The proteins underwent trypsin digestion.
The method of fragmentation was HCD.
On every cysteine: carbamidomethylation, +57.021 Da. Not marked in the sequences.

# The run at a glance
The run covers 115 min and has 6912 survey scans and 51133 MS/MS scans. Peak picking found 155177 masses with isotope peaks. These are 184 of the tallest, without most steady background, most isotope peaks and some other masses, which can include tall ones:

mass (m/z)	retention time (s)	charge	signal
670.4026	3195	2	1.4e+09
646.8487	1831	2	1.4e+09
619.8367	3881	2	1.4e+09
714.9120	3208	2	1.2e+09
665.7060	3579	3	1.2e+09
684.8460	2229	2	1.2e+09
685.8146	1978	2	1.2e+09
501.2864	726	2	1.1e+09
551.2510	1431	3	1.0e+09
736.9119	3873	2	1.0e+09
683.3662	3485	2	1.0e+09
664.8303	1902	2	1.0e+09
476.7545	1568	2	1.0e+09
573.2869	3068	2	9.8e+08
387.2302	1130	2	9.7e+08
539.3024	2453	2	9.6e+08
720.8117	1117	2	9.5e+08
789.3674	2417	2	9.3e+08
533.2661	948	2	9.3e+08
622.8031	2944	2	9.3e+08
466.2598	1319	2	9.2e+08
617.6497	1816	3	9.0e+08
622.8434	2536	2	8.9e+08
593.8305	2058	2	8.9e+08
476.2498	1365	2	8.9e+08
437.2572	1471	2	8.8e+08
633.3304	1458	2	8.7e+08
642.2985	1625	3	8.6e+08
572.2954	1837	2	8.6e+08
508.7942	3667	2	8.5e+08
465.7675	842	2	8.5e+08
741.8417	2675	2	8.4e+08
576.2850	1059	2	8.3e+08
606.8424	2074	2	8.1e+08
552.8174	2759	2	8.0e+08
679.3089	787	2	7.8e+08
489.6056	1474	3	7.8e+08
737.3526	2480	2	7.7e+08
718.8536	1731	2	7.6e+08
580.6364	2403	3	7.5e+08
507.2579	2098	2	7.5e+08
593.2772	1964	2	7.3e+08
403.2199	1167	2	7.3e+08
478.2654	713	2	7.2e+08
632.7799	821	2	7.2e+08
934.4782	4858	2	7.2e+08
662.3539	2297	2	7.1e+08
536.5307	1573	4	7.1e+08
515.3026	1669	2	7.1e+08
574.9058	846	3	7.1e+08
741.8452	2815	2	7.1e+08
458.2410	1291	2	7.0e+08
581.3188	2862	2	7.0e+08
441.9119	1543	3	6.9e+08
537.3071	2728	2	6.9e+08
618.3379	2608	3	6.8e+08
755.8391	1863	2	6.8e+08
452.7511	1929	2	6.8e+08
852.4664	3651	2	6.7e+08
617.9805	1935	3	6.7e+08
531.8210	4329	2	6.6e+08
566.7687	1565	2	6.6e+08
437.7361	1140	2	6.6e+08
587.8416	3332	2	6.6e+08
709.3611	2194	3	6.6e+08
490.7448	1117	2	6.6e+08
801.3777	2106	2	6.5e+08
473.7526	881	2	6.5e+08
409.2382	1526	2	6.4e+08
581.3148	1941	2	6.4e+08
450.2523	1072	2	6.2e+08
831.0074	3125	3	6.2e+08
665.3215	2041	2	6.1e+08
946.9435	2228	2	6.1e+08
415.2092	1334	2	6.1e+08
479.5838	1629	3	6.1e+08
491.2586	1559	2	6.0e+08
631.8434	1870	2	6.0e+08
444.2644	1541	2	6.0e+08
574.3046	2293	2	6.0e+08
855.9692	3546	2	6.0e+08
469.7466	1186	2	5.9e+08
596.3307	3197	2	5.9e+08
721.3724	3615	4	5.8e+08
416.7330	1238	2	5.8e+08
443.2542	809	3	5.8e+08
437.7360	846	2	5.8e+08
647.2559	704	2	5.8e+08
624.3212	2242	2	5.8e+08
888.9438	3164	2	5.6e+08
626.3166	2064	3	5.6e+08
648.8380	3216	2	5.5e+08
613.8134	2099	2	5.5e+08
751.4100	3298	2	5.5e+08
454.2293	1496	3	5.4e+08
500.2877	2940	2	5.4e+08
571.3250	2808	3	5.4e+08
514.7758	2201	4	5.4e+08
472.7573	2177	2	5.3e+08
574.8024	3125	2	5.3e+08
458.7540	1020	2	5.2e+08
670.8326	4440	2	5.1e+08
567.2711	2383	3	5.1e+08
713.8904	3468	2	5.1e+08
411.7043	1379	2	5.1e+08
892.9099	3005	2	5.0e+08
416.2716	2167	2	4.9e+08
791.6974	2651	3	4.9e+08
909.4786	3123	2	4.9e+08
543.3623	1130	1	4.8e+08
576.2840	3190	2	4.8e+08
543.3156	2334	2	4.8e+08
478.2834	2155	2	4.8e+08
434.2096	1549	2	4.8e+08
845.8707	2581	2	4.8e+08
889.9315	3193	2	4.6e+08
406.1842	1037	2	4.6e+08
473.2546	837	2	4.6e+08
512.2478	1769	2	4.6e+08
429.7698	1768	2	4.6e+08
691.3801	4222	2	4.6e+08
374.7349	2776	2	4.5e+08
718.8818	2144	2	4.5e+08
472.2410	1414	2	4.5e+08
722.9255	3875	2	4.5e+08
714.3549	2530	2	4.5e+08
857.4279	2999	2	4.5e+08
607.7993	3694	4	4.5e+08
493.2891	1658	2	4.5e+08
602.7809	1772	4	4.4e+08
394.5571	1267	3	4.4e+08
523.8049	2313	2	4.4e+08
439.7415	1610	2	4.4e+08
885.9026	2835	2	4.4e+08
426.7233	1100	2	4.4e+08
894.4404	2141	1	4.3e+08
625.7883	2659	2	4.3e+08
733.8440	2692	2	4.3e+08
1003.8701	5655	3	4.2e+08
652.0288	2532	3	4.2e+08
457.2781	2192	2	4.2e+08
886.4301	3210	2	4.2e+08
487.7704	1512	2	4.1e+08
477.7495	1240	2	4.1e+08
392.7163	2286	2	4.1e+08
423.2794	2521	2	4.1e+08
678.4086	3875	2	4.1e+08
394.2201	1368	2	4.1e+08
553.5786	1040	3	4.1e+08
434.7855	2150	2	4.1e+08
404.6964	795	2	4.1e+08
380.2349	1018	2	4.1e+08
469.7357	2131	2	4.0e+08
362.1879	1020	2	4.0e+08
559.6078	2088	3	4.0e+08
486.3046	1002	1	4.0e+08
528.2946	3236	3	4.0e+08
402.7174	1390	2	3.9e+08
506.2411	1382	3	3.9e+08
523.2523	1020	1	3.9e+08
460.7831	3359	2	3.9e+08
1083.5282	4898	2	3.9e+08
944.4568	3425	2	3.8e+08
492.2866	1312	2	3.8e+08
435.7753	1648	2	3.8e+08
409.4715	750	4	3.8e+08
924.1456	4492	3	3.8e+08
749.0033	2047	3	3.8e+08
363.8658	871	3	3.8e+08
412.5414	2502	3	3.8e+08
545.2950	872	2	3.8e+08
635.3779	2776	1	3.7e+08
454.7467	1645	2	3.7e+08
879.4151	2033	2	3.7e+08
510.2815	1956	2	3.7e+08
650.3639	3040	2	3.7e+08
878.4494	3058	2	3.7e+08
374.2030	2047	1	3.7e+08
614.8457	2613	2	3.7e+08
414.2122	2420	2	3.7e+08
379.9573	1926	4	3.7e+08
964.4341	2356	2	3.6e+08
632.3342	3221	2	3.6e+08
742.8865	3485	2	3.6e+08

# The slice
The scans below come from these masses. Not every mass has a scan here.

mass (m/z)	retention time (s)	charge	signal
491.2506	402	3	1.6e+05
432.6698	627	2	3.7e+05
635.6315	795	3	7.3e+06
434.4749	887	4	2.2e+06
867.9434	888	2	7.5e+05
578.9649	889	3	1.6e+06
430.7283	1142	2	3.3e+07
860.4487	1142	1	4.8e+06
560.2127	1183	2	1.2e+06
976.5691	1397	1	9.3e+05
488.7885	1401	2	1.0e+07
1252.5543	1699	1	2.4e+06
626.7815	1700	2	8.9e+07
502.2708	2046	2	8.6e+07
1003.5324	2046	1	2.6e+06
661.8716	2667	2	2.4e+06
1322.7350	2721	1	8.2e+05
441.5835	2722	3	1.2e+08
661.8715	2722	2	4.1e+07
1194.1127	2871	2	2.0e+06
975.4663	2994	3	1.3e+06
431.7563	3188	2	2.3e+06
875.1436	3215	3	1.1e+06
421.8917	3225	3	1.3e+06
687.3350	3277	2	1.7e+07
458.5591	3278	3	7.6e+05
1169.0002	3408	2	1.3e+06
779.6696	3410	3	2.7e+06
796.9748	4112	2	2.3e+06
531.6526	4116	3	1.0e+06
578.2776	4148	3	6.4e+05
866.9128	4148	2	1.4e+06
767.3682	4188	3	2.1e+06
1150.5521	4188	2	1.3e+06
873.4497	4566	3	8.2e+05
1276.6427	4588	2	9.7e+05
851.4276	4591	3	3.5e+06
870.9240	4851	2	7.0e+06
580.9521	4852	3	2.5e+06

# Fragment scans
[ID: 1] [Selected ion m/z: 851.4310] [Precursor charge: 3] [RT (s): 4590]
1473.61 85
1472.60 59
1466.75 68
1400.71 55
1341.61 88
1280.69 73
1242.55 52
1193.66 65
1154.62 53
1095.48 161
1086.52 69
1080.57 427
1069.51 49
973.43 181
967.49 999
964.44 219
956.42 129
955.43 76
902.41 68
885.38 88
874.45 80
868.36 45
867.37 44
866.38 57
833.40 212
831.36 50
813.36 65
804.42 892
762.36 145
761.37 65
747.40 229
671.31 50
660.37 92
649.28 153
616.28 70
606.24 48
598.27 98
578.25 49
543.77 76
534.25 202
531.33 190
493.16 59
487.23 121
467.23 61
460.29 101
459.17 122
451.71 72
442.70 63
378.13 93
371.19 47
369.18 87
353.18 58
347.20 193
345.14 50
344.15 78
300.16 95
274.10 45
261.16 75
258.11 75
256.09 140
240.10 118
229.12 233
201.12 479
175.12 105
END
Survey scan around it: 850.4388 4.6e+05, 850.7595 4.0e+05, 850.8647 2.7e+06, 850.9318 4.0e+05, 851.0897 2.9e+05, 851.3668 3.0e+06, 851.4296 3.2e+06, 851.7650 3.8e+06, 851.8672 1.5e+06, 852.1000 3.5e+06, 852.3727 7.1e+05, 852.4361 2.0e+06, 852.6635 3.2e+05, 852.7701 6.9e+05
Putative IDs:
1) EQLNMNTAAIDASLIYGSEAITAR, 0.99
Interpreted peaks: 175.12 is y1 | 347.20 is y3 | 460.29 is y4 | 531.33 is y5 | 660.37 is y6 | 747.40 is y7 | 804.42 is y8 | 967.49 is y9 | 1080.57 is y10 | 1193.66 is y11 | 1280.69 is y12 | 1466.75 is y14 | 258.11 is b2 | 371.19 is b3 | 616.28 is b5 | 831.36 is b7 | 902.41 is b8 | 973.43 is b9 | 1086.52 is b10 | 240.10 is b2-18 | 353.18 is b3-18 | 467.23 is b4-18 | 598.27 is b5-18 | 813.36 is b7-18 | 885.38 is b8-17 | 955.43 is b9-18 | 956.42 is b9-17 | 1069.51 is b10-17 | 1341.61 is b13-18 | 201.12 is int. SL | 256.09 is int. DAS-18 | 274.10 is int. DAS | 300.16 is int. AID | 345.14 is int. GSEA
Further peaks fit a co-eluting peptide: DIDDFMMALDGSENK, 2+, precursor 850.86. Ions: 229.12 is b2 | 261.16 is y2 | 344.15 is b3 | 459.17 is b4 | 534.25 is y5 | 606.24 is b5 | 649.28 is y6 | 762.36 is y7 | 833.40 is y8 | 964.44 is y9 | 1095.48 is y10 | 1242.55 is y11 | 1472.60 is y13

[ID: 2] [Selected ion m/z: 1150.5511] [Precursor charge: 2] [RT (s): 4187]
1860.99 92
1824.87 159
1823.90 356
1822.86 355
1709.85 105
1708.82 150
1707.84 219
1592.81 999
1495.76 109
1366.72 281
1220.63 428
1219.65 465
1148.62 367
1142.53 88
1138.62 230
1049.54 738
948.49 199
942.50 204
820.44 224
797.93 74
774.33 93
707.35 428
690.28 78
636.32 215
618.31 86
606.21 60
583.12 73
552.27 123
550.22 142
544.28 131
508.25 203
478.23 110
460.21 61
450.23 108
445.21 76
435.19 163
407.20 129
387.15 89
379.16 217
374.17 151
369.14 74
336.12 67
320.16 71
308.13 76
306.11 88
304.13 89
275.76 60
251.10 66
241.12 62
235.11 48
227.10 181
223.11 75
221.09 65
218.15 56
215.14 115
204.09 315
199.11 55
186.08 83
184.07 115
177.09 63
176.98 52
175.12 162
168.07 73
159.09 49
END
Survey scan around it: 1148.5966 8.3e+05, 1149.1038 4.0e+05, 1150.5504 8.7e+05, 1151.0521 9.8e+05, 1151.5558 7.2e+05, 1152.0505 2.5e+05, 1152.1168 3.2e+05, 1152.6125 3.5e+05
Putative IDs:
1) ASYGVDDPEFAVTQLAQTTMR, 0.99
Interpreted peaks: 175.12 is y1 | 407.20 is y3 | 508.25 is y4 | 636.32 is y5 | 707.35 is y6 | 820.44 is y7 | 948.49 is y8 | 1049.54 is y9 | 1148.62 is y10 | 1219.65 is y11 | 1366.72 is y12 | 1495.76 is y13 | 1592.81 is y14 | 1707.84 is y15 | 1822.86 is y16 | 379.16 is b4 | 478.23 is b5 | 618.31 is y5-18 | 304.13 is b3-18 | 460.21 is b5-18 | 690.28 is b7-18 | 450.23 is a5 | 199.11 is int. PE-28 | 221.09 is int. YG | 223.11 is int. SY-28 | 227.10 is int. PE | 251.10 is int. SY | 308.13 is int. SYG | 320.16 is int. YGV | 374.17 is int. PEF | 387.15 is int. GVDD | 435.19 is int. YGVD | 544.28 is int. PEFAV

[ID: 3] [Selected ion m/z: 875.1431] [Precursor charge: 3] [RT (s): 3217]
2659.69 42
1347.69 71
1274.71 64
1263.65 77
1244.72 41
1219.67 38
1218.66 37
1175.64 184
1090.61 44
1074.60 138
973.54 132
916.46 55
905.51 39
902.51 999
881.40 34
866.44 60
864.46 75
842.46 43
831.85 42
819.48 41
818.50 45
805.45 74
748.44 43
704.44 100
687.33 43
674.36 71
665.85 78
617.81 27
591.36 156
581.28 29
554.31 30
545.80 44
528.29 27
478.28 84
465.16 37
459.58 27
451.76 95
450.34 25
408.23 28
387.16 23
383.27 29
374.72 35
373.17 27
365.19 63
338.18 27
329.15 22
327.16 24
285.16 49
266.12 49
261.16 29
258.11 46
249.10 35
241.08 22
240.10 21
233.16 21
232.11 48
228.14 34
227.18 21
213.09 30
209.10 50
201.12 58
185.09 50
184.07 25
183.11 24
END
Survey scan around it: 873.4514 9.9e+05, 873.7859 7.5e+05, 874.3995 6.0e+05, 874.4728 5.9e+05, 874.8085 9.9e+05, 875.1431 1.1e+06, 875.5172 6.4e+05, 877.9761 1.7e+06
Putative IDs: unidentified

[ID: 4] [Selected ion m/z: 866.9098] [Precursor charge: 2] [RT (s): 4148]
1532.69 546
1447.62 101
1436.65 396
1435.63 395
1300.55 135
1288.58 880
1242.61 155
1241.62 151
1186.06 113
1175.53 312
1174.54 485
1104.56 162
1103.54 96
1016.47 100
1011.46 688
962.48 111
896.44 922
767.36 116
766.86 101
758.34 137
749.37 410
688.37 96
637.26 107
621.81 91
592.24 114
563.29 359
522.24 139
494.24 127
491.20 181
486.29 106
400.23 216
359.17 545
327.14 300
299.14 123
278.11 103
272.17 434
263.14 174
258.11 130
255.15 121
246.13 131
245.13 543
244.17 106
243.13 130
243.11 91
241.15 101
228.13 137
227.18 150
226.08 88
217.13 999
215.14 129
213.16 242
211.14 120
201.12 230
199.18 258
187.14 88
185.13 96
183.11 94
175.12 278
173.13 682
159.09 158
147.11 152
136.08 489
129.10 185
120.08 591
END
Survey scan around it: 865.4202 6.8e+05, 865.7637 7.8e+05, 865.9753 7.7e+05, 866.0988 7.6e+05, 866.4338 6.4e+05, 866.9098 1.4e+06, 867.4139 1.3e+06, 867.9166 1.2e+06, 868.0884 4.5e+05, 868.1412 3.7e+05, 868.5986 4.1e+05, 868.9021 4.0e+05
Putative IDs:
1) TVPFNYDFWYQPR, 0.99
Interpreted peaks: 175.12 is y1 | 272.17 is y2 | 400.23 is y3 | 563.29 is y4 | 749.37 is y5 | 896.44 is y6 | 1011.46 is y7 | 1174.54 is y8 | 1288.58 is y9 | 1435.63 is y10 | 1532.69 is y11 | 766.86 is y11^2+ | 201.12 is b2 | 255.15 is y2-17 | 758.34 is y11-17^2+ | 183.11 is b2-18 | 173.13 is a2 | 217.13 is int. PF-28 | 245.13 is int. PF | 278.11 is int. NY | 359.17 is int. PFN | 637.26 is int. PFNYD | 120.08 is Imm-F | 136.08 is Imm-Y | 159.09 is Imm-W | 767.36 is y11^2+ isotope

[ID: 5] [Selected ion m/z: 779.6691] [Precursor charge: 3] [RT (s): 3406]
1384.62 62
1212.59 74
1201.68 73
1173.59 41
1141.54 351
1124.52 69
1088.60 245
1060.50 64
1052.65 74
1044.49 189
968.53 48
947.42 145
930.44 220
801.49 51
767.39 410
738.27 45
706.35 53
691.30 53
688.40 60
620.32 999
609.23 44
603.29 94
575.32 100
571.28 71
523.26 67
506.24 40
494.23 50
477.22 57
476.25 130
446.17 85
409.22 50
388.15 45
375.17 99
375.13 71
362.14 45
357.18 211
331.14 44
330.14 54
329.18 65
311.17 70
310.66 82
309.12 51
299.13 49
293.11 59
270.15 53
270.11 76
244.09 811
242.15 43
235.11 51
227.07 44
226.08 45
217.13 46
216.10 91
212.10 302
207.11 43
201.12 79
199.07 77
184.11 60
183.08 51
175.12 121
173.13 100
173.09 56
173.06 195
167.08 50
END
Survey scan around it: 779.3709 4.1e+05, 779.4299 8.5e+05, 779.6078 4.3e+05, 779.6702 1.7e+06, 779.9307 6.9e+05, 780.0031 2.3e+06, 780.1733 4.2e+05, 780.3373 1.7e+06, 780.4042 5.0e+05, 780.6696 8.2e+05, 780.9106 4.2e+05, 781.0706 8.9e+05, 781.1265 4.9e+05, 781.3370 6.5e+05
Putative IDs:
1) DGAMAYESQGDAPNYFPNSFR, 0.99
Interpreted peaks: 175.12 is y1 | 409.22 is y3 | 523.26 is y4 | 620.32 is y5 | 310.66 is y5^2+ | 767.39 is y6 | 1044.49 is y8 | 1141.54 is y9 | 571.28 is y9^2+ | 1384.62 is y12 | 173.06 is b2 | 244.09 is b3 | 375.13 is b4 | 446.17 is b5 | 609.23 is b6 | 738.27 is b7 | 506.24 is y4-17 | 603.29 is y5-17 | 1124.52 is y9-17 | 226.08 is b3-18 | 216.10 is a3 | 184.11 is int. PN-28 | 207.11 is int. AY-28 | 212.10 is int. PN | 235.11 is int. AY | 293.11 is int. YE | 299.13 is int. PNS | 331.14 is int. GAMA | 388.15 is int. SQGD

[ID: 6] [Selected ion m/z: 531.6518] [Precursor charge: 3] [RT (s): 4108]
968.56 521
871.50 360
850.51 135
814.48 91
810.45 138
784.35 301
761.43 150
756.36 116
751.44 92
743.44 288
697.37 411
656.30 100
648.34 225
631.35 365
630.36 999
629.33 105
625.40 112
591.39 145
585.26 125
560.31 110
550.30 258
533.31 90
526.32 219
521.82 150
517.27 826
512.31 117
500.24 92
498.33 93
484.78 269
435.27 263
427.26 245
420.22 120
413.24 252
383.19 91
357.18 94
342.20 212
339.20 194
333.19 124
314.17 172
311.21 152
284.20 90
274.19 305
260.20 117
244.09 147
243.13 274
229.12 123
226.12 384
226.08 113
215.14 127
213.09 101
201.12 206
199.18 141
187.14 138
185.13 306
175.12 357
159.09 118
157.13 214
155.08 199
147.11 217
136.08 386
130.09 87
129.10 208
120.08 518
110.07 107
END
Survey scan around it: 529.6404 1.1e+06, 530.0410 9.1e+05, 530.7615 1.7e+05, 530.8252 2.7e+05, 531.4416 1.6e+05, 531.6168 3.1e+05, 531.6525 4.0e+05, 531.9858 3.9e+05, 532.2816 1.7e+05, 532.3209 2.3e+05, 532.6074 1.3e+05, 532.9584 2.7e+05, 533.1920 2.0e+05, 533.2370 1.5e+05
Putative IDs:
1) LALEVVPGAIINEVR, 0.99
Interpreted peaks: 175.12 is y1 | 274.19 is y2 | 517.27 is y4 | 630.36 is y5 | 743.44 is y6 | 814.48 is y7 | 871.50 is y8 | 968.56 is y9 | 484.78 is y9^2+ | 185.13 is b2 | 427.26 is b4 | 526.32 is b5 | 625.40 is b6 | 850.51 is b9 | 500.24 is y4-17 | 157.13 is a2 | 498.33 is a5 | 226.12 is int. PGA | 314.17 is int. ALE | 339.20 is int. PGAI | 342.20 is int. LEV | 357.18 is int. INE | 413.24 is int. ALEV

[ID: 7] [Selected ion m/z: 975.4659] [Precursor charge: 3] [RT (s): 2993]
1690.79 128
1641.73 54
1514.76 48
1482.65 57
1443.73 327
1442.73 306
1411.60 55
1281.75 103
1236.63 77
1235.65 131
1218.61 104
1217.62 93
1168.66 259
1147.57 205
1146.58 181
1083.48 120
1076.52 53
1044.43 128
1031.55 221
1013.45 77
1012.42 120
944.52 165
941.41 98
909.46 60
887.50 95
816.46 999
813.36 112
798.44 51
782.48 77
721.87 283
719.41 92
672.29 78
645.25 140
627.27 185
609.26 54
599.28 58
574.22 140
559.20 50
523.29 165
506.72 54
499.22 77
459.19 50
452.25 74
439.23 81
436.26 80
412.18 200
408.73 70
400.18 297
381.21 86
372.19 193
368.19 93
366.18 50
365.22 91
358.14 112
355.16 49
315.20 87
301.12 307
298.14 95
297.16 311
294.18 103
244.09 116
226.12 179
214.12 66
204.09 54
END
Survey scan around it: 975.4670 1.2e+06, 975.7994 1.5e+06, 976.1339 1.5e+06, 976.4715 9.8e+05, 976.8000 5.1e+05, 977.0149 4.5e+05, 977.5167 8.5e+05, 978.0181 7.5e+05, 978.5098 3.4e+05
Putative IDs:
1) DGAGVPMETDAPAQAAPGAADSGAPPVAASFK, 0.99
Interpreted peaks: 294.18 is y2 | 381.21 is y3 | 452.25 is y4 | 523.29 is y5 | 719.41 is y7 | 816.46 is y8 | 408.73 is y8^2+ | 887.50 is y9 | 944.52 is y10 | 1031.55 is y11 | 1146.58 is y12 | 1217.62 is y13 | 1442.73 is y16 | 721.87 is y16^2+ | 244.09 is b3 | 301.12 is b4 | 400.18 is b5 | 1044.43 is b11 | 1411.60 is b15 | 1482.65 is b16 | 372.19 is a5 | 226.12 is int. APG | 297.16 is int. PAQ | 355.16 is int. DAPA | 358.14 is int. PME | 365.22 is int. APPV | 368.19 is int. APAQ | 412.18 is int. PGAAD | 436.26 is int. PPVAA | 439.23 is int. PAQAA | 459.19 is int. PMET | 499.22 is int. PGAADS | 574.22 is int. PMETD | 645.25 is int. PMETDA | 1147.57 is y12 isotope | 1443.73 is y16 isotope

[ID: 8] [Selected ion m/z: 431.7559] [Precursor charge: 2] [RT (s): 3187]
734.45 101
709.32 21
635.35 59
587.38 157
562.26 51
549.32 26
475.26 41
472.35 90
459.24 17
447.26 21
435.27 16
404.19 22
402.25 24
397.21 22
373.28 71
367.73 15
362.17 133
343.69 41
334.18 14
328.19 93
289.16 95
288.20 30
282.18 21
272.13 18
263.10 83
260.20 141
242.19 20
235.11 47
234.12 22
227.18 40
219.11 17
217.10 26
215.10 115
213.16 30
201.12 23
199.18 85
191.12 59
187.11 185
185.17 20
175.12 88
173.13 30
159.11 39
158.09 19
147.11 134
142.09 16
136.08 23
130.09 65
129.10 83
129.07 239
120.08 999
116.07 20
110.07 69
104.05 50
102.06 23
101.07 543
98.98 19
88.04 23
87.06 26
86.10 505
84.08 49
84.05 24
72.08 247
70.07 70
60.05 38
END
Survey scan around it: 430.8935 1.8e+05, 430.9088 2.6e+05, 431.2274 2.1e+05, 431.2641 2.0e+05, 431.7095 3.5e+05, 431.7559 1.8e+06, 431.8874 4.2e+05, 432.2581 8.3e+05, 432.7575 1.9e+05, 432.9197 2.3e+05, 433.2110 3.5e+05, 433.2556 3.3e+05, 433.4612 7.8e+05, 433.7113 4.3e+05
Putative IDs:
1) GAFDVLLK, 0.99
Interpreted peaks: 147.11 is y1 | 260.20 is y2 | 373.28 is y3 | 472.35 is y4 | 587.38 is y5 | 734.45 is y6 | 367.73 is y6^2+ | 129.07 is b2 | 129.10 is y1-18 | 130.09 is y1-17 | 242.19 is y2-18 | 101.07 is a2 | 185.17 is int. VL-28 | 187.11 is int. DV-28 | 191.12 is int. AF-28 | 199.18 is int. LL-28 | 213.16 is int. VL | 215.10 is int. DV | 219.11 is int. AF | 227.18 is int. LL | 235.11 is int. FD-28 | 263.10 is int. FD | 328.19 is int. DVL | 362.17 is int. FDV | 72.08 is Imm-V | 84.08 is Imm-K-17 | 86.10 is Imm-L/I | 88.04 is Imm-D | 120.08 is Imm-F

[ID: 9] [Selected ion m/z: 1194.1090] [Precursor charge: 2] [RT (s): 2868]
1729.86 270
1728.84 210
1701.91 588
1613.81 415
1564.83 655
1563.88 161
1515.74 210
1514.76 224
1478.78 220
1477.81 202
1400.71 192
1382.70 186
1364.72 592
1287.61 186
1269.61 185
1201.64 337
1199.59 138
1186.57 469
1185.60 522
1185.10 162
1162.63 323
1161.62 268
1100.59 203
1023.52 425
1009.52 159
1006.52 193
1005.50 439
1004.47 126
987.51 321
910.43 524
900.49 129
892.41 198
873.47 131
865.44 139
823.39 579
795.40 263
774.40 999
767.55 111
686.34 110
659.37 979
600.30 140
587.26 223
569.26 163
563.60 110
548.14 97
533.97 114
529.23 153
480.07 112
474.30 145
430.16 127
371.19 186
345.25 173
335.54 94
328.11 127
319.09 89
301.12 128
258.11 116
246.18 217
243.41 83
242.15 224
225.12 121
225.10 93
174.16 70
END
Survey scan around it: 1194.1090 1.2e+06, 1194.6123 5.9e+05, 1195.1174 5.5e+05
Putative IDs:
1) ETNPRHPPAWVASAVLEEQAGK, 0.35
Interpreted peaks: 774.40 is y7 | 873.47 is y8 | 1201.64 is y12 | 1186.57 is b10 | 1514.76 is b14 | 1613.81 is b15 | 328.11 is b3-17 | 1185.10 is precursor-18^2+ | 1185.60 is precursor-17^2+

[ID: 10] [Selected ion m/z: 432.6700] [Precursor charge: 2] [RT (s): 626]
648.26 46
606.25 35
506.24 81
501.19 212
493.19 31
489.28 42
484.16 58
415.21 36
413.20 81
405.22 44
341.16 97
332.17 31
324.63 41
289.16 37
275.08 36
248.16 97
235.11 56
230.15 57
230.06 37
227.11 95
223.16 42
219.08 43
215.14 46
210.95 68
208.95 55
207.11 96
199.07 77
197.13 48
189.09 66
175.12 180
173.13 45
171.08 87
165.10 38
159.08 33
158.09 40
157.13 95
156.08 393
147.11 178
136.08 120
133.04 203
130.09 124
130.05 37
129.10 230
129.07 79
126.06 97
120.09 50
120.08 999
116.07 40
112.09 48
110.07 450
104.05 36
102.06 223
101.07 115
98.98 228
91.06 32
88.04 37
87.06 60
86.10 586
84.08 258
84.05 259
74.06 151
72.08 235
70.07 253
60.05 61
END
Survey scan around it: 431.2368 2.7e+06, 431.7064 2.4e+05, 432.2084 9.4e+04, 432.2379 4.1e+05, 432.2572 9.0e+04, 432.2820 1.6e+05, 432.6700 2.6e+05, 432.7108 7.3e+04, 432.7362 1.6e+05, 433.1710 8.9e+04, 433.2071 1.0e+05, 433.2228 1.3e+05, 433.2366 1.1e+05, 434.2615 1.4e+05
Putative IDs:
1) ESFCNAH, 0.98
Interpreted peaks: 156.08 is y1 | 227.11 is y2 | 341.16 is y3 | 501.19 is y4 | 648.26 is y5 | 324.63 is y5^2+ | 484.16 is y4-17 | 199.07 is b2-18 | 102.06 is a1 | 189.09 is a2 | 60.05 is Imm-S | 84.05 is Imm-E-18 | 87.06 is Imm-N | 110.07 is Imm-H | 120.08 is Imm-F | 133.04 is Imm-C(cam)

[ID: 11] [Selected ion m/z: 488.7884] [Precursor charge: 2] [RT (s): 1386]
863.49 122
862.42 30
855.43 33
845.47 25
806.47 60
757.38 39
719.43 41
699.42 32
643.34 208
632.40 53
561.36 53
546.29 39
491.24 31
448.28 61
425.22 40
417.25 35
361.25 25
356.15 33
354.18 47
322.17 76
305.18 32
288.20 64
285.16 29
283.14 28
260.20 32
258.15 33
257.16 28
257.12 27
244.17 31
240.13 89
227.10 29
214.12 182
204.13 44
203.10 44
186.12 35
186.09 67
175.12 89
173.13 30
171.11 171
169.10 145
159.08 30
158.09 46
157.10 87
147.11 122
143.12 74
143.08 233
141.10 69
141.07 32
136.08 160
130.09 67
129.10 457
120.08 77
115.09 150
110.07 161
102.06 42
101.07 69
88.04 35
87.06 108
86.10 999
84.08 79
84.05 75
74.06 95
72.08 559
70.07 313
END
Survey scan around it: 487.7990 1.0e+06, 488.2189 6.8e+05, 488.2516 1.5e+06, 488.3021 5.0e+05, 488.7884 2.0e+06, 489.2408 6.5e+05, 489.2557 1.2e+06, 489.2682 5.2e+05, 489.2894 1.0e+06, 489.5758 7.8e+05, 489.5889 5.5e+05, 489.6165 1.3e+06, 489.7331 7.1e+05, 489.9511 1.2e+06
Putative IDs:
1) LGSSAISTIK, 0.99
Interpreted peaks: 147.11 is y1 | 260.20 is y2 | 361.25 is y3 | 448.28 is y4 | 561.36 is y5 | 632.40 is y6 | 719.43 is y7 | 806.47 is y8 | 863.49 is y9 | 171.11 is b2 | 258.15 is b3 | 129.10 is y1-18 | 130.09 is y1-17 | 845.47 is y9-18 | 240.13 is b3-18 | 143.12 is a2 | 74.06 is Imm-T | 84.08 is Imm-K-17 | 86.10 is Imm-L/I

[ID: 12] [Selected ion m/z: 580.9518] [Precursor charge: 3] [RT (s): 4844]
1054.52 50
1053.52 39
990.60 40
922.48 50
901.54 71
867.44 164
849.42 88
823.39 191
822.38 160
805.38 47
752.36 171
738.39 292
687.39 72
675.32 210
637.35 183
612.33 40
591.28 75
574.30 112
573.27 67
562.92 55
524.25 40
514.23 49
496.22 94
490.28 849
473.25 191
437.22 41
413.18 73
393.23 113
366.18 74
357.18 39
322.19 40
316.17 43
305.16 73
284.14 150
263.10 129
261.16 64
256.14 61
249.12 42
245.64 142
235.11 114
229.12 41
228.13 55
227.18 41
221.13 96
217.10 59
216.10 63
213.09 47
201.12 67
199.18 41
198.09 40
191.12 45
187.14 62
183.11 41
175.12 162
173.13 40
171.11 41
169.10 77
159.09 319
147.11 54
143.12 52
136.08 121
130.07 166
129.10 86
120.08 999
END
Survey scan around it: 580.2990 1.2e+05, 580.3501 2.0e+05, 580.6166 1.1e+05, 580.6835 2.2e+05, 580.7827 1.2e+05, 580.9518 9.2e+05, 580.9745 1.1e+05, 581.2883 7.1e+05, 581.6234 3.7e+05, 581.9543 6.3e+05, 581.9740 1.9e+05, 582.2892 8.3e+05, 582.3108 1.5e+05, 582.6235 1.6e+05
Putative IDs:
1) FDLNTPWETFPAFR, 0.99
Interpreted peaks: 175.12 is y1 | 322.19 is y2 | 393.23 is y3 | 490.28 is y4 | 245.64 is y4^2+ | 637.35 is y5 | 738.39 is y6 | 867.44 is y7 | 1053.52 is y8 | 263.10 is b2 | 591.28 is b5 | 305.16 is y2-17 | 473.25 is y4-17 | 849.42 is y7-18 | 573.27 is b5-18 | 235.11 is a2 | 169.10 is int. PA | 198.09 is int. NT-18 | 201.12 is int. DL-28 | 216.10 is int. NT | 221.13 is int. TF-28 | 228.13 is int. LN | 229.12 is int. DL | 249.12 is int. TF | 256.14 is int. PW-28 | 284.14 is int. PW | 316.17 is int. FPA | 413.18 is int. PWE | 514.23 is int. TPWE | 120.08 is Imm-F | 159.09 is Imm-W | 1054.52 is y8 isotope

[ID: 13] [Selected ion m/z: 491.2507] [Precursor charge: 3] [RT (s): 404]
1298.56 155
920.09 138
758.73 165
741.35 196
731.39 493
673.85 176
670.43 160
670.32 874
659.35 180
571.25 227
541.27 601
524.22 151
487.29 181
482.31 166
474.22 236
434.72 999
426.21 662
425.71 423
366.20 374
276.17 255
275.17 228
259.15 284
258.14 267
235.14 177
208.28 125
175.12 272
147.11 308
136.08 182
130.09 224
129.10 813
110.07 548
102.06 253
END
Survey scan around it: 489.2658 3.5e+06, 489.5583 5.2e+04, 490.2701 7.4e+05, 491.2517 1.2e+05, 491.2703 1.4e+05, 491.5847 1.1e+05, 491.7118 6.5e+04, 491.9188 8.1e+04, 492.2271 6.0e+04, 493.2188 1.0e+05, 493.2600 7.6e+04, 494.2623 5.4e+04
Putative IDs:
1) RPASEEAPEETKK, 0.90
Interpreted peaks: 147.11 is y1 | 731.39 is y6 | 366.20 is y6^2+ | 541.27 is b5 | 670.32 is b6 | 741.35 is b7 | 129.10 is y1-18 | 130.09 is y1-17 | 487.29 is y4-18 | 102.06 is Imm-E

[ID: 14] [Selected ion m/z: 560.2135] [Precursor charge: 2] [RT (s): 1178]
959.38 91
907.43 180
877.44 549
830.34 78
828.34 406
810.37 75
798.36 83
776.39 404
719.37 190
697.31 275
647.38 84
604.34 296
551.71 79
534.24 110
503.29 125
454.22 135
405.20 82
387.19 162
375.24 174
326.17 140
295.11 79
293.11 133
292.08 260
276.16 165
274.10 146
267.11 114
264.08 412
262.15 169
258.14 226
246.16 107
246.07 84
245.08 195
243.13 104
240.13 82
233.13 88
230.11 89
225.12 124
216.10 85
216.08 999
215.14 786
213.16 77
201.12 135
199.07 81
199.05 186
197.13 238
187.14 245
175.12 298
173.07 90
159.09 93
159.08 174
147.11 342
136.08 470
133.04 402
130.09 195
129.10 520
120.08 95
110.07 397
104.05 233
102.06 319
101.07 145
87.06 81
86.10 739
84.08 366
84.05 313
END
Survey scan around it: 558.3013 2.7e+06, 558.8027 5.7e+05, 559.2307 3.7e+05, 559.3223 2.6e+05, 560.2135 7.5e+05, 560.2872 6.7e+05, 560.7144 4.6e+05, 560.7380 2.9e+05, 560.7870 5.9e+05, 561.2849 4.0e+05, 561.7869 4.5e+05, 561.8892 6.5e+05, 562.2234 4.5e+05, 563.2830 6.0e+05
Putative IDs:
1) CMMYEEEK, 0.99
Interpreted peaks: 147.11 is y1 | 276.16 is y2 | 405.20 is y3 | 534.24 is y4 | 697.31 is y5 | 828.34 is y6 | 959.38 is y7 | 292.08 is b2 | 129.10 is y1-18 | 130.09 is y1-17 | 258.14 is y2-18 | 387.19 is y3-18 | 133.04 is a1 | 264.08 is a2 | 551.71 is precursor-17^2+ | 84.05 is Imm-E-18 | 84.08 is Imm-K-17 | 102.06 is Imm-E | 104.05 is Imm-M | 136.08 is Imm-Y

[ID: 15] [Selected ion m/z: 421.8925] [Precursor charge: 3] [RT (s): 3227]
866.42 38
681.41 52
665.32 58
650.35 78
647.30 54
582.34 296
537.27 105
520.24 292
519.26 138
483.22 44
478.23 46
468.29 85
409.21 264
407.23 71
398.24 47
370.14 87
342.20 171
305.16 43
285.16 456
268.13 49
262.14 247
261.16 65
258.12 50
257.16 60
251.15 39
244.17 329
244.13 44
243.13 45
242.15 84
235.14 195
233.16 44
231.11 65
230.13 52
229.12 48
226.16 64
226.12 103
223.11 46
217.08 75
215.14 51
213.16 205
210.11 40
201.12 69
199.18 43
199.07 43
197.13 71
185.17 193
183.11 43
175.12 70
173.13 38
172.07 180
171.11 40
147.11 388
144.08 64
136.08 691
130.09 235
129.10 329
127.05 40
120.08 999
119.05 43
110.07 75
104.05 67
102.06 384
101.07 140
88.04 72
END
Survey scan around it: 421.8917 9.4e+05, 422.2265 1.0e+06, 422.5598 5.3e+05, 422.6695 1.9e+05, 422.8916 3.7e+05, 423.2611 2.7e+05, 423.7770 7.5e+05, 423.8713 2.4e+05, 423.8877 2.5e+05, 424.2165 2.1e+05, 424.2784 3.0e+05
Putative IDs:
1) NGLISELQFDK, 0.99
Interpreted peaks: 147.11 is y1 | 262.14 is y2 | 409.21 is y3 | 537.27 is y4 | 650.35 is y5 | 866.42 is y7 | 172.07 is b2 | 285.16 is b3 | 398.24 is b4 | 129.10 is y1-18 | 130.09 is y1-17 | 244.13 is y2-18 | 519.26 is y4-18 | 520.24 is y4-17 | 268.13 is b3-17 | 144.08 is a2 | 257.16 is a3 | 171.11 is int. GL | 173.13 is int. IS-28 | 183.11 is int. IS-18 | 199.07 is int. SE-18 | 201.12 is int. IS | 215.14 is int. EL-28 | 217.08 is int. SE | 242.15 is int. LQ | 243.13 is int. EL | 88.04 is Imm-D | 101.07 is Imm-Q | 102.06 is Imm-E | 120.08 is Imm-F

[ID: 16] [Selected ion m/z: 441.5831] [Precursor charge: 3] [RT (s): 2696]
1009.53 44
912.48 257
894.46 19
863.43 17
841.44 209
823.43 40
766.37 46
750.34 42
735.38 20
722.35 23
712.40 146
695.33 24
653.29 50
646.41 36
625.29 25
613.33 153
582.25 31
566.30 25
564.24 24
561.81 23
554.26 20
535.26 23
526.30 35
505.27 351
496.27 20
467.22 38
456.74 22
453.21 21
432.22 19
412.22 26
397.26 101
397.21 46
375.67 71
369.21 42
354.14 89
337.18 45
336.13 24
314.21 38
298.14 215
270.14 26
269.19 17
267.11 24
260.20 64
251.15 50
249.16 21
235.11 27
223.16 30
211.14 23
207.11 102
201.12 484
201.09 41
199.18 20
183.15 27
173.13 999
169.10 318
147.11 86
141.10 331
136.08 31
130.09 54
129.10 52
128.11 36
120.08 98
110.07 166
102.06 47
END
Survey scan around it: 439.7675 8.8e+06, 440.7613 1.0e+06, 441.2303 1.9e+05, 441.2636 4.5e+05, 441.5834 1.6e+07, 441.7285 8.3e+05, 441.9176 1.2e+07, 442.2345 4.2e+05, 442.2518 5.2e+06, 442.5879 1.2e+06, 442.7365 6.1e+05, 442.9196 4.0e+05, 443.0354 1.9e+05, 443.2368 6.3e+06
Putative IDs:
1) SLIPAEVSEHLK, 0.99
Interpreted peaks: 147.11 is y1 | 260.20 is y2 | 397.26 is y3 | 526.30 is y4 | 613.33 is y5 | 712.40 is y6 | 841.44 is y7 | 912.48 is y8 | 456.74 is y8^2+ | 1009.53 is y9 | 505.27 is y9^2+ | 337.18 is y9^3+ | 561.81 is y10^2+ | 201.12 is b2 | 314.21 is b3 | 129.10 is y1-18 | 130.09 is y1-17 | 823.43 is y7-18 | 412.22 is y7-18^2+ | 894.46 is y8-18 | 496.27 is y9-18^2+ | 173.13 is a2 | 141.10 is int. PA-28 | 169.10 is int. PA | 183.15 is int. IP-28 | 201.09 is int. AE | 211.14 is int. IP | 223.16 is int. HL-28 | 251.15 is int. HL | 267.11 is int. EH | 298.14 is int. PAE | 336.13 is int. SEH-18 | 354.14 is int. SEH | 397.21 is int. PAEV | 453.21 is int. VSEH | 467.22 is int. SEHL | 102.06 is Imm-E | 110.07 is Imm-H

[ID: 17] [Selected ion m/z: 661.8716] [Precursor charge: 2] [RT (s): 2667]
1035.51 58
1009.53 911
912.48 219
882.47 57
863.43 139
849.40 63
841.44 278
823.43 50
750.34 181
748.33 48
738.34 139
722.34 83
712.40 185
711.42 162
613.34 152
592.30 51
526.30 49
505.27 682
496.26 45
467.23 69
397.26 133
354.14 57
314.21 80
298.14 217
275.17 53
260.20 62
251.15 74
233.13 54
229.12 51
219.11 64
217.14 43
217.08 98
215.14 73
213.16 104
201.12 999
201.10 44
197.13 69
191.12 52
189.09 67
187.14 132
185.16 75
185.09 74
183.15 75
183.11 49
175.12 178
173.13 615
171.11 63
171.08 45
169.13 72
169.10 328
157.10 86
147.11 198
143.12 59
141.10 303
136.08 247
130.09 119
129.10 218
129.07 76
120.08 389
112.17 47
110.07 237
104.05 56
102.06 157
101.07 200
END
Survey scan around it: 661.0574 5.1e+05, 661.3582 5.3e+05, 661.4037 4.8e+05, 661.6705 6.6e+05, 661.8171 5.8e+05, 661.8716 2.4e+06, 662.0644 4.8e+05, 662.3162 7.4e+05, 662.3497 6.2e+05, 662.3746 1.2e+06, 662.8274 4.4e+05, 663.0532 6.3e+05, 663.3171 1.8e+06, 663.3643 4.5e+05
The same neutral mass as scan 16, at another charge and at about the same time. The peaks in common include that scan's y3, y4, y5, y6, y7, y8, y9 and y9^2+.
Putative IDs:
1) SLIPAEVSEHLK, 0.99
Interpreted peaks: 147.11 is y1 | 260.20 is y2 | 397.26 is y3 | 526.30 is y4 | 613.34 is y5 | 712.40 is y6 | 841.44 is y7 | 912.48 is y8 | 1009.53 is y9 | 505.27 is y9^2+ | 201.12 is b2 | 314.21 is b3 | 129.10 is y1-18 | 130.09 is y1-17 | 823.43 is y7-18 | 496.26 is y9-18^2+ | 183.11 is b2-18 | 173.13 is a2 | 141.10 is int. PA-28 | 169.10 is int. PA | 189.09 is int. SE-28 | 217.08 is int. SE | 229.12 is int. EV | 251.15 is int. HL | 298.14 is int. PAE | 354.14 is int. SEH | 467.23 is int. SEHL | 102.06 is Imm-E | 110.07 is Imm-H

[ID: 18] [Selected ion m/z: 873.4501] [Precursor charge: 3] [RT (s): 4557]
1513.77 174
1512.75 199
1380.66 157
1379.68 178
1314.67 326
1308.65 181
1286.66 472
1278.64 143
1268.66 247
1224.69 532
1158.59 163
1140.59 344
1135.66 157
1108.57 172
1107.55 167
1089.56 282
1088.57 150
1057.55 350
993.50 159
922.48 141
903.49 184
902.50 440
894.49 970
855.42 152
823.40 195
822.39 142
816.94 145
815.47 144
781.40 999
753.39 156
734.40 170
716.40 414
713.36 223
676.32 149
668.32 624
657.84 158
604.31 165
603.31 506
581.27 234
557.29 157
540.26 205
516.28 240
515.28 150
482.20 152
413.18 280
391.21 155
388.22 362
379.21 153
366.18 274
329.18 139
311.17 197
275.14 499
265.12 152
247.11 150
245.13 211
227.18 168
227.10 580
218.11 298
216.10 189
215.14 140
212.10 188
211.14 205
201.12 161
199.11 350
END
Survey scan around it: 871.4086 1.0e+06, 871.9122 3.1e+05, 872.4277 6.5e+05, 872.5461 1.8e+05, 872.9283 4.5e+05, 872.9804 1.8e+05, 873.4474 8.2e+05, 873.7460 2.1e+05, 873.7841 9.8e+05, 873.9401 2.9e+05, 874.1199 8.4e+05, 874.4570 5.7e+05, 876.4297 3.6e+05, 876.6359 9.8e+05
Putative IDs: no confident match

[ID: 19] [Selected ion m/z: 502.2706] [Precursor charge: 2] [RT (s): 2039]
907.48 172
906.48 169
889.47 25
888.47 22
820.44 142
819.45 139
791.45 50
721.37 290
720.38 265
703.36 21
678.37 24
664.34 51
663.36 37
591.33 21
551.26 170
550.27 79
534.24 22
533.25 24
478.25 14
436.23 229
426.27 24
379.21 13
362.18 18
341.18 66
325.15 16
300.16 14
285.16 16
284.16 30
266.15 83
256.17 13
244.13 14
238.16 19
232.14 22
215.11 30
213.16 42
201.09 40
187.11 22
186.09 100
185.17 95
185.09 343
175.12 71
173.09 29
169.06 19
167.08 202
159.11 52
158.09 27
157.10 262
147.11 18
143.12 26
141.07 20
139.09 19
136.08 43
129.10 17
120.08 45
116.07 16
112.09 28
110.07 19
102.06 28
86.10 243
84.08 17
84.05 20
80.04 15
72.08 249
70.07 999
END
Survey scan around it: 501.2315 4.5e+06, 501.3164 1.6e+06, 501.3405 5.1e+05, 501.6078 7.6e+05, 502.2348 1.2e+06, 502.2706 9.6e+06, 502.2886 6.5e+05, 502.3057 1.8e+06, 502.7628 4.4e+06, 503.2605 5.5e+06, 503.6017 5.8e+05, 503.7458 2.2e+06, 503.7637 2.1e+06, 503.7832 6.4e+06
Putative IDs:
1) PSVGINGFGR, 0.99
Interpreted peaks: 175.12 is y1 | 232.14 is y2 | 379.21 is y3 | 436.23 is y4 | 550.27 is y5 | 663.36 is y6 | 720.38 is y7 | 819.45 is y8 | 906.48 is y9 | 185.09 is b2 | 284.16 is b3 | 341.18 is b4 | 158.09 is y1-17 | 215.11 is y2-17 | 362.18 is y3-17 | 533.25 is y5-17 | 703.36 is y7-17 | 888.47 is y9-18 | 167.08 is b2-18 | 266.15 is b3-18 | 157.10 is a2 | 256.17 is a3 | 159.11 is int. SV-28 | 187.11 is int. SV | 244.13 is int. SVG | 285.16 is int. GIN | 70.07 is Imm-P | 72.08 is Imm-V | 86.10 is Imm-L/I | 112.09 is Imm-R-17 | 120.08 is Imm-F

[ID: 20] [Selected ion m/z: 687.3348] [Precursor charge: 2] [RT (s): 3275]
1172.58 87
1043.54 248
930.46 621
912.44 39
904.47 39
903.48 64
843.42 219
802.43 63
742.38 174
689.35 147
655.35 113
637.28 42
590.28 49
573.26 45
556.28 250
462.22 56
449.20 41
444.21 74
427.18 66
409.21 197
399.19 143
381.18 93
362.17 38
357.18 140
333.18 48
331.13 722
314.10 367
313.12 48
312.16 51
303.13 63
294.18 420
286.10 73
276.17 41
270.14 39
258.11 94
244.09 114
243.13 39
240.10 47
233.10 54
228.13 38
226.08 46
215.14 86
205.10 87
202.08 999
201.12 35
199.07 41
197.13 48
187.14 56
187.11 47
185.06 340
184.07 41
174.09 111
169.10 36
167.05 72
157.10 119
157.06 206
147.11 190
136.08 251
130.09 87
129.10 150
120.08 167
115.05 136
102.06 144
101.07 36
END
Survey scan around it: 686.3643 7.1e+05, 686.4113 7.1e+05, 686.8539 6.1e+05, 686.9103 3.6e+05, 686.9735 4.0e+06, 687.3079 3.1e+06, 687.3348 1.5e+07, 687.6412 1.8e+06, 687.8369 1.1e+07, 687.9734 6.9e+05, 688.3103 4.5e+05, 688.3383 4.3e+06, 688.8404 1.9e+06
Putative IDs:
1) SNELSTSVFDFK, 0.99
Interpreted peaks: 147.11 is y1 | 294.18 is y2 | 409.21 is y3 | 556.28 is y4 | 655.35 is y5 | 742.38 is y6 | 843.42 is y7 | 930.46 is y8 | 1043.54 is y9 | 1172.58 is y10 | 202.08 is b2 | 331.13 is b3 | 444.21 is b4 | 129.10 is y1-18 | 130.09 is y1-17 | 912.44 is y8-18 | 184.07 is b2-18 | 185.06 is b2-17 | 313.12 is b3-18 | 314.10 is b3-17 | 427.18 is b4-17 | 174.09 is a2 | 303.13 is a3 | 169.10 is int. SV-18 | 187.11 is int. SV | 201.12 is int. LS | 215.14 is int. EL-28 | 226.08 is int. NE-18 | 243.13 is int. EL | 244.09 is int. NE | 357.18 is int. NEL | 362.17 is int. VFD | 449.20 is int. SVFD | 102.06 is Imm-E | 120.08 is Imm-F
Further peaks fit a co-eluting peptide: TMEGDCEVAYTIVQEGEK, 3+, precursor 686.97. Ions: 233.10 is b2 | 333.18 is y3 | 462.22 is y4 | 590.28 is y5 | 689.35 is y6 | 802.43 is y7 | 903.48 is y8

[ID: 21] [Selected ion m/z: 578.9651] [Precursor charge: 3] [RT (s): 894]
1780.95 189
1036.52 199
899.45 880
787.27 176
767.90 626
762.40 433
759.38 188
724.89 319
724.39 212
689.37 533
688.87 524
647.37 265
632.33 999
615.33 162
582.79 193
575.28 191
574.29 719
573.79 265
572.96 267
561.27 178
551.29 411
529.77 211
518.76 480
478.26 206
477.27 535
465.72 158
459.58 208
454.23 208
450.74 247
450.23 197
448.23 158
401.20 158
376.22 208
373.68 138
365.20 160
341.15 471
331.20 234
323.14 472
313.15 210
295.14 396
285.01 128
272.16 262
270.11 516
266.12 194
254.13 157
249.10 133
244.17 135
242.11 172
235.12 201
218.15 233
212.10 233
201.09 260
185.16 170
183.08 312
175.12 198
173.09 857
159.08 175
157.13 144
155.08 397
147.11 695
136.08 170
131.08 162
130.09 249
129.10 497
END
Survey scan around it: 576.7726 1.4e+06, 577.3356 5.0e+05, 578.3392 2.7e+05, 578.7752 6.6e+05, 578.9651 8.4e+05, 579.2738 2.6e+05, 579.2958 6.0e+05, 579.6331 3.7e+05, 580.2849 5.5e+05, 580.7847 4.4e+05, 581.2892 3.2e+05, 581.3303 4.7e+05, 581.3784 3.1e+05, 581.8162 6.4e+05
Putative IDs:
1) EASALVQHHDAVTGTAK, 0.99
Interpreted peaks: 147.11 is y1 | 218.15 is y2 | 376.22 is y4 | 477.27 is y5 | 647.37 is y7 | 762.40 is y8 | 899.45 is y9 | 450.23 is y9^2+ | 1036.52 is y10 | 518.76 is y10^2+ | 582.79 is y11^2+ | 632.33 is y12^2+ | 688.87 is y13^2+ | 724.39 is y14^2+ | 767.90 is y15^2+ | 201.09 is b2 | 129.10 is y1-18 | 130.09 is y1-17 | 573.79 is y11-18^2+ | 183.08 is b2-18 | 270.11 is b3-18 | 341.15 is b4-18 | 454.23 is b5-18 | 173.09 is a2 | 572.96 is precursor-18^3+ | 131.08 is int. AS-28 | 159.08 is int. AS | 266.12 is int. QH | 272.16 is int. SAL | 365.20 is int. VQH

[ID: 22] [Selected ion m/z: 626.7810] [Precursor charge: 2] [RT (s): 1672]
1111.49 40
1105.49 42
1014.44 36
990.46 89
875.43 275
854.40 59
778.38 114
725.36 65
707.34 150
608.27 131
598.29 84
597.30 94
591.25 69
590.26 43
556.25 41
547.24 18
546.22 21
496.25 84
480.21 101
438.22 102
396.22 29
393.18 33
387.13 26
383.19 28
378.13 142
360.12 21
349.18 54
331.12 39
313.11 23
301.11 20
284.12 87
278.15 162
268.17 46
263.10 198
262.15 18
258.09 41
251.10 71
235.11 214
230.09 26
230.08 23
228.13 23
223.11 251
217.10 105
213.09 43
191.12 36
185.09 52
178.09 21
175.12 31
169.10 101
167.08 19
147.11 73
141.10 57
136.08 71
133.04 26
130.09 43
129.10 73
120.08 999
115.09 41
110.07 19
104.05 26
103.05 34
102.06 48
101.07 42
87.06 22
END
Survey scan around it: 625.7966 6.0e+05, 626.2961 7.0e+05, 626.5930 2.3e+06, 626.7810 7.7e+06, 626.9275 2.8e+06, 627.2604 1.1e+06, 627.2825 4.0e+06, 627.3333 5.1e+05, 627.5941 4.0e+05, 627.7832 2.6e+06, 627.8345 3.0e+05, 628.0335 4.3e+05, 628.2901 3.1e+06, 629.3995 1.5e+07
Putative IDs:
1) FDDPAVQSDMK, 0.99
Interpreted peaks: 147.11 is y1 | 278.15 is y2 | 393.18 is y3 | 480.21 is y4 | 608.27 is y5 | 707.34 is y6 | 778.38 is y7 | 875.43 is y8 | 438.22 is y8^2+ | 990.46 is y9 | 1105.49 is y10 | 263.10 is b2 | 378.13 is b3 | 546.22 is b5 | 129.10 is y1-18 | 130.09 is y1-17 | 590.26 is y5-18 | 591.25 is y5-17 | 360.12 is b3-18 | 235.11 is a2 | 141.10 is int. PA-28 | 169.10 is int. PA | 185.09 is int. DP-28 | 213.09 is int. DP | 228.13 is int. VQ | 268.17 is int. PAV | 284.12 is int. DPA | 313.11 is int. QSD-18 | 331.12 is int. QSD | 383.19 is int. DPAV | 396.22 is int. PAVQ | 101.07 is Imm-Q | 104.05 is Imm-M | 120.08 is Imm-F

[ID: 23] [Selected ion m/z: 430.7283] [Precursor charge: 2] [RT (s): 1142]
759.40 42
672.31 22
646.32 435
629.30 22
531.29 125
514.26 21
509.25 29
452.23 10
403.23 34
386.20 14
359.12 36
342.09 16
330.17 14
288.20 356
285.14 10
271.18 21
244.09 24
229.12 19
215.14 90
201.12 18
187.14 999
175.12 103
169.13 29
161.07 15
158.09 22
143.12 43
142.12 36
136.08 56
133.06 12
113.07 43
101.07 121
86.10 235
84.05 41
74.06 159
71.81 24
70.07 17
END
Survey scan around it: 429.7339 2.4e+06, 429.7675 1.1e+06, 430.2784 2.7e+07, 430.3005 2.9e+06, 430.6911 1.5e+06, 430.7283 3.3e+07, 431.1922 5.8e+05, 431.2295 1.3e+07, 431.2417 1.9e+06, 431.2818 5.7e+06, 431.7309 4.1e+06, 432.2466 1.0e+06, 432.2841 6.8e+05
Putative IDs:
1) TLDQDLR, 0.99
Interpreted peaks: 175.12 is y1 | 288.20 is y2 | 403.23 is y3 | 531.29 is y4 | 646.32 is y5 | 759.40 is y6 | 215.14 is b2 | 330.17 is b3 | 158.09 is y1-17 | 271.18 is y2-17 | 386.20 is y3-17 | 514.26 is y4-17 | 74.06 is a1 | 187.14 is a2 | 201.12 is int. LD-28 | 229.12 is int. LD | 244.09 is int. DQ | 359.12 is int. DQD | 84.05 is Imm-Q-17 | 86.10 is Imm-L/I | 101.07 is Imm-Q

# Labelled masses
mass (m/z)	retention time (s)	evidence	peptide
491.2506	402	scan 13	RPASEEAPEETKK
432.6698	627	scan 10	ESFCNAH
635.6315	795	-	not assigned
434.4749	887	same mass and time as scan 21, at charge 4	EASALVQHHDAVTGTAK
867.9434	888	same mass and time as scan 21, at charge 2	EASALVQHHDAVTGTAK
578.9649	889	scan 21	EASALVQHHDAVTGTAK
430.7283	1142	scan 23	TLDQDLR
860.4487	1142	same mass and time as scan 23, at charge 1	TLDQDLR
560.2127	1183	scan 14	CMMYEEEK
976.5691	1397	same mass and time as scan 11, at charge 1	LGSSAISTIK
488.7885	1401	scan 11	LGSSAISTIK
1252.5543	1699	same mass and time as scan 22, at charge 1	FDDPAVQSDMK
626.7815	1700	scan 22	FDDPAVQSDMK
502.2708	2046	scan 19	PSVGINGFGR
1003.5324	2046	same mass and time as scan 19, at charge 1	PSVGINGFGR
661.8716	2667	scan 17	SLIPAEVSEHLK
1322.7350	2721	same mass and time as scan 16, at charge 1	SLIPAEVSEHLK
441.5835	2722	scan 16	SLIPAEVSEHLK
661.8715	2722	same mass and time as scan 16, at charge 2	SLIPAEVSEHLK
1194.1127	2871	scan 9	ETNPRHPPAWVASAVLEEQAGK (only a guess)
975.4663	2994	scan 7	DGAGVPMETDAPAQAAPGAADSGAPPVAASFK
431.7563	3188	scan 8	GAFDVLLK
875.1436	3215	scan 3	not assigned
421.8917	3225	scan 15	NGLISELQFDK
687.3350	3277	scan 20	SNELSTSVFDFK
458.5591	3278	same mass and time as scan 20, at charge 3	SNELSTSVFDFK
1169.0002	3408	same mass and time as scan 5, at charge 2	DGAMAYESQGDAPNYFPNSFR
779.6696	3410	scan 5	DGAMAYESQGDAPNYFPNSFR
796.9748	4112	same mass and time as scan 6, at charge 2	LALEVVPGAIINEVR
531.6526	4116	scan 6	LALEVVPGAIINEVR
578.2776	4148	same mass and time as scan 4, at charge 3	TVPFNYDFWYQPR
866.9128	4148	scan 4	TVPFNYDFWYQPR
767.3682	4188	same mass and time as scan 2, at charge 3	ASYGVDDPEFAVTQLAQTTMR
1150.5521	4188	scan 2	ASYGVDDPEFAVTQLAQTTMR
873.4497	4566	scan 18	not assigned
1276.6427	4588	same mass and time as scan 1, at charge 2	EQLNMNTAAIDASLIYGSEAITAR
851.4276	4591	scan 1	EQLNMNTAAIDASLIYGSEAITAR
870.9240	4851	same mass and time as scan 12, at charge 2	FDLNTPWETFPAFR
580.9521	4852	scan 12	FDLNTPWETFPAFR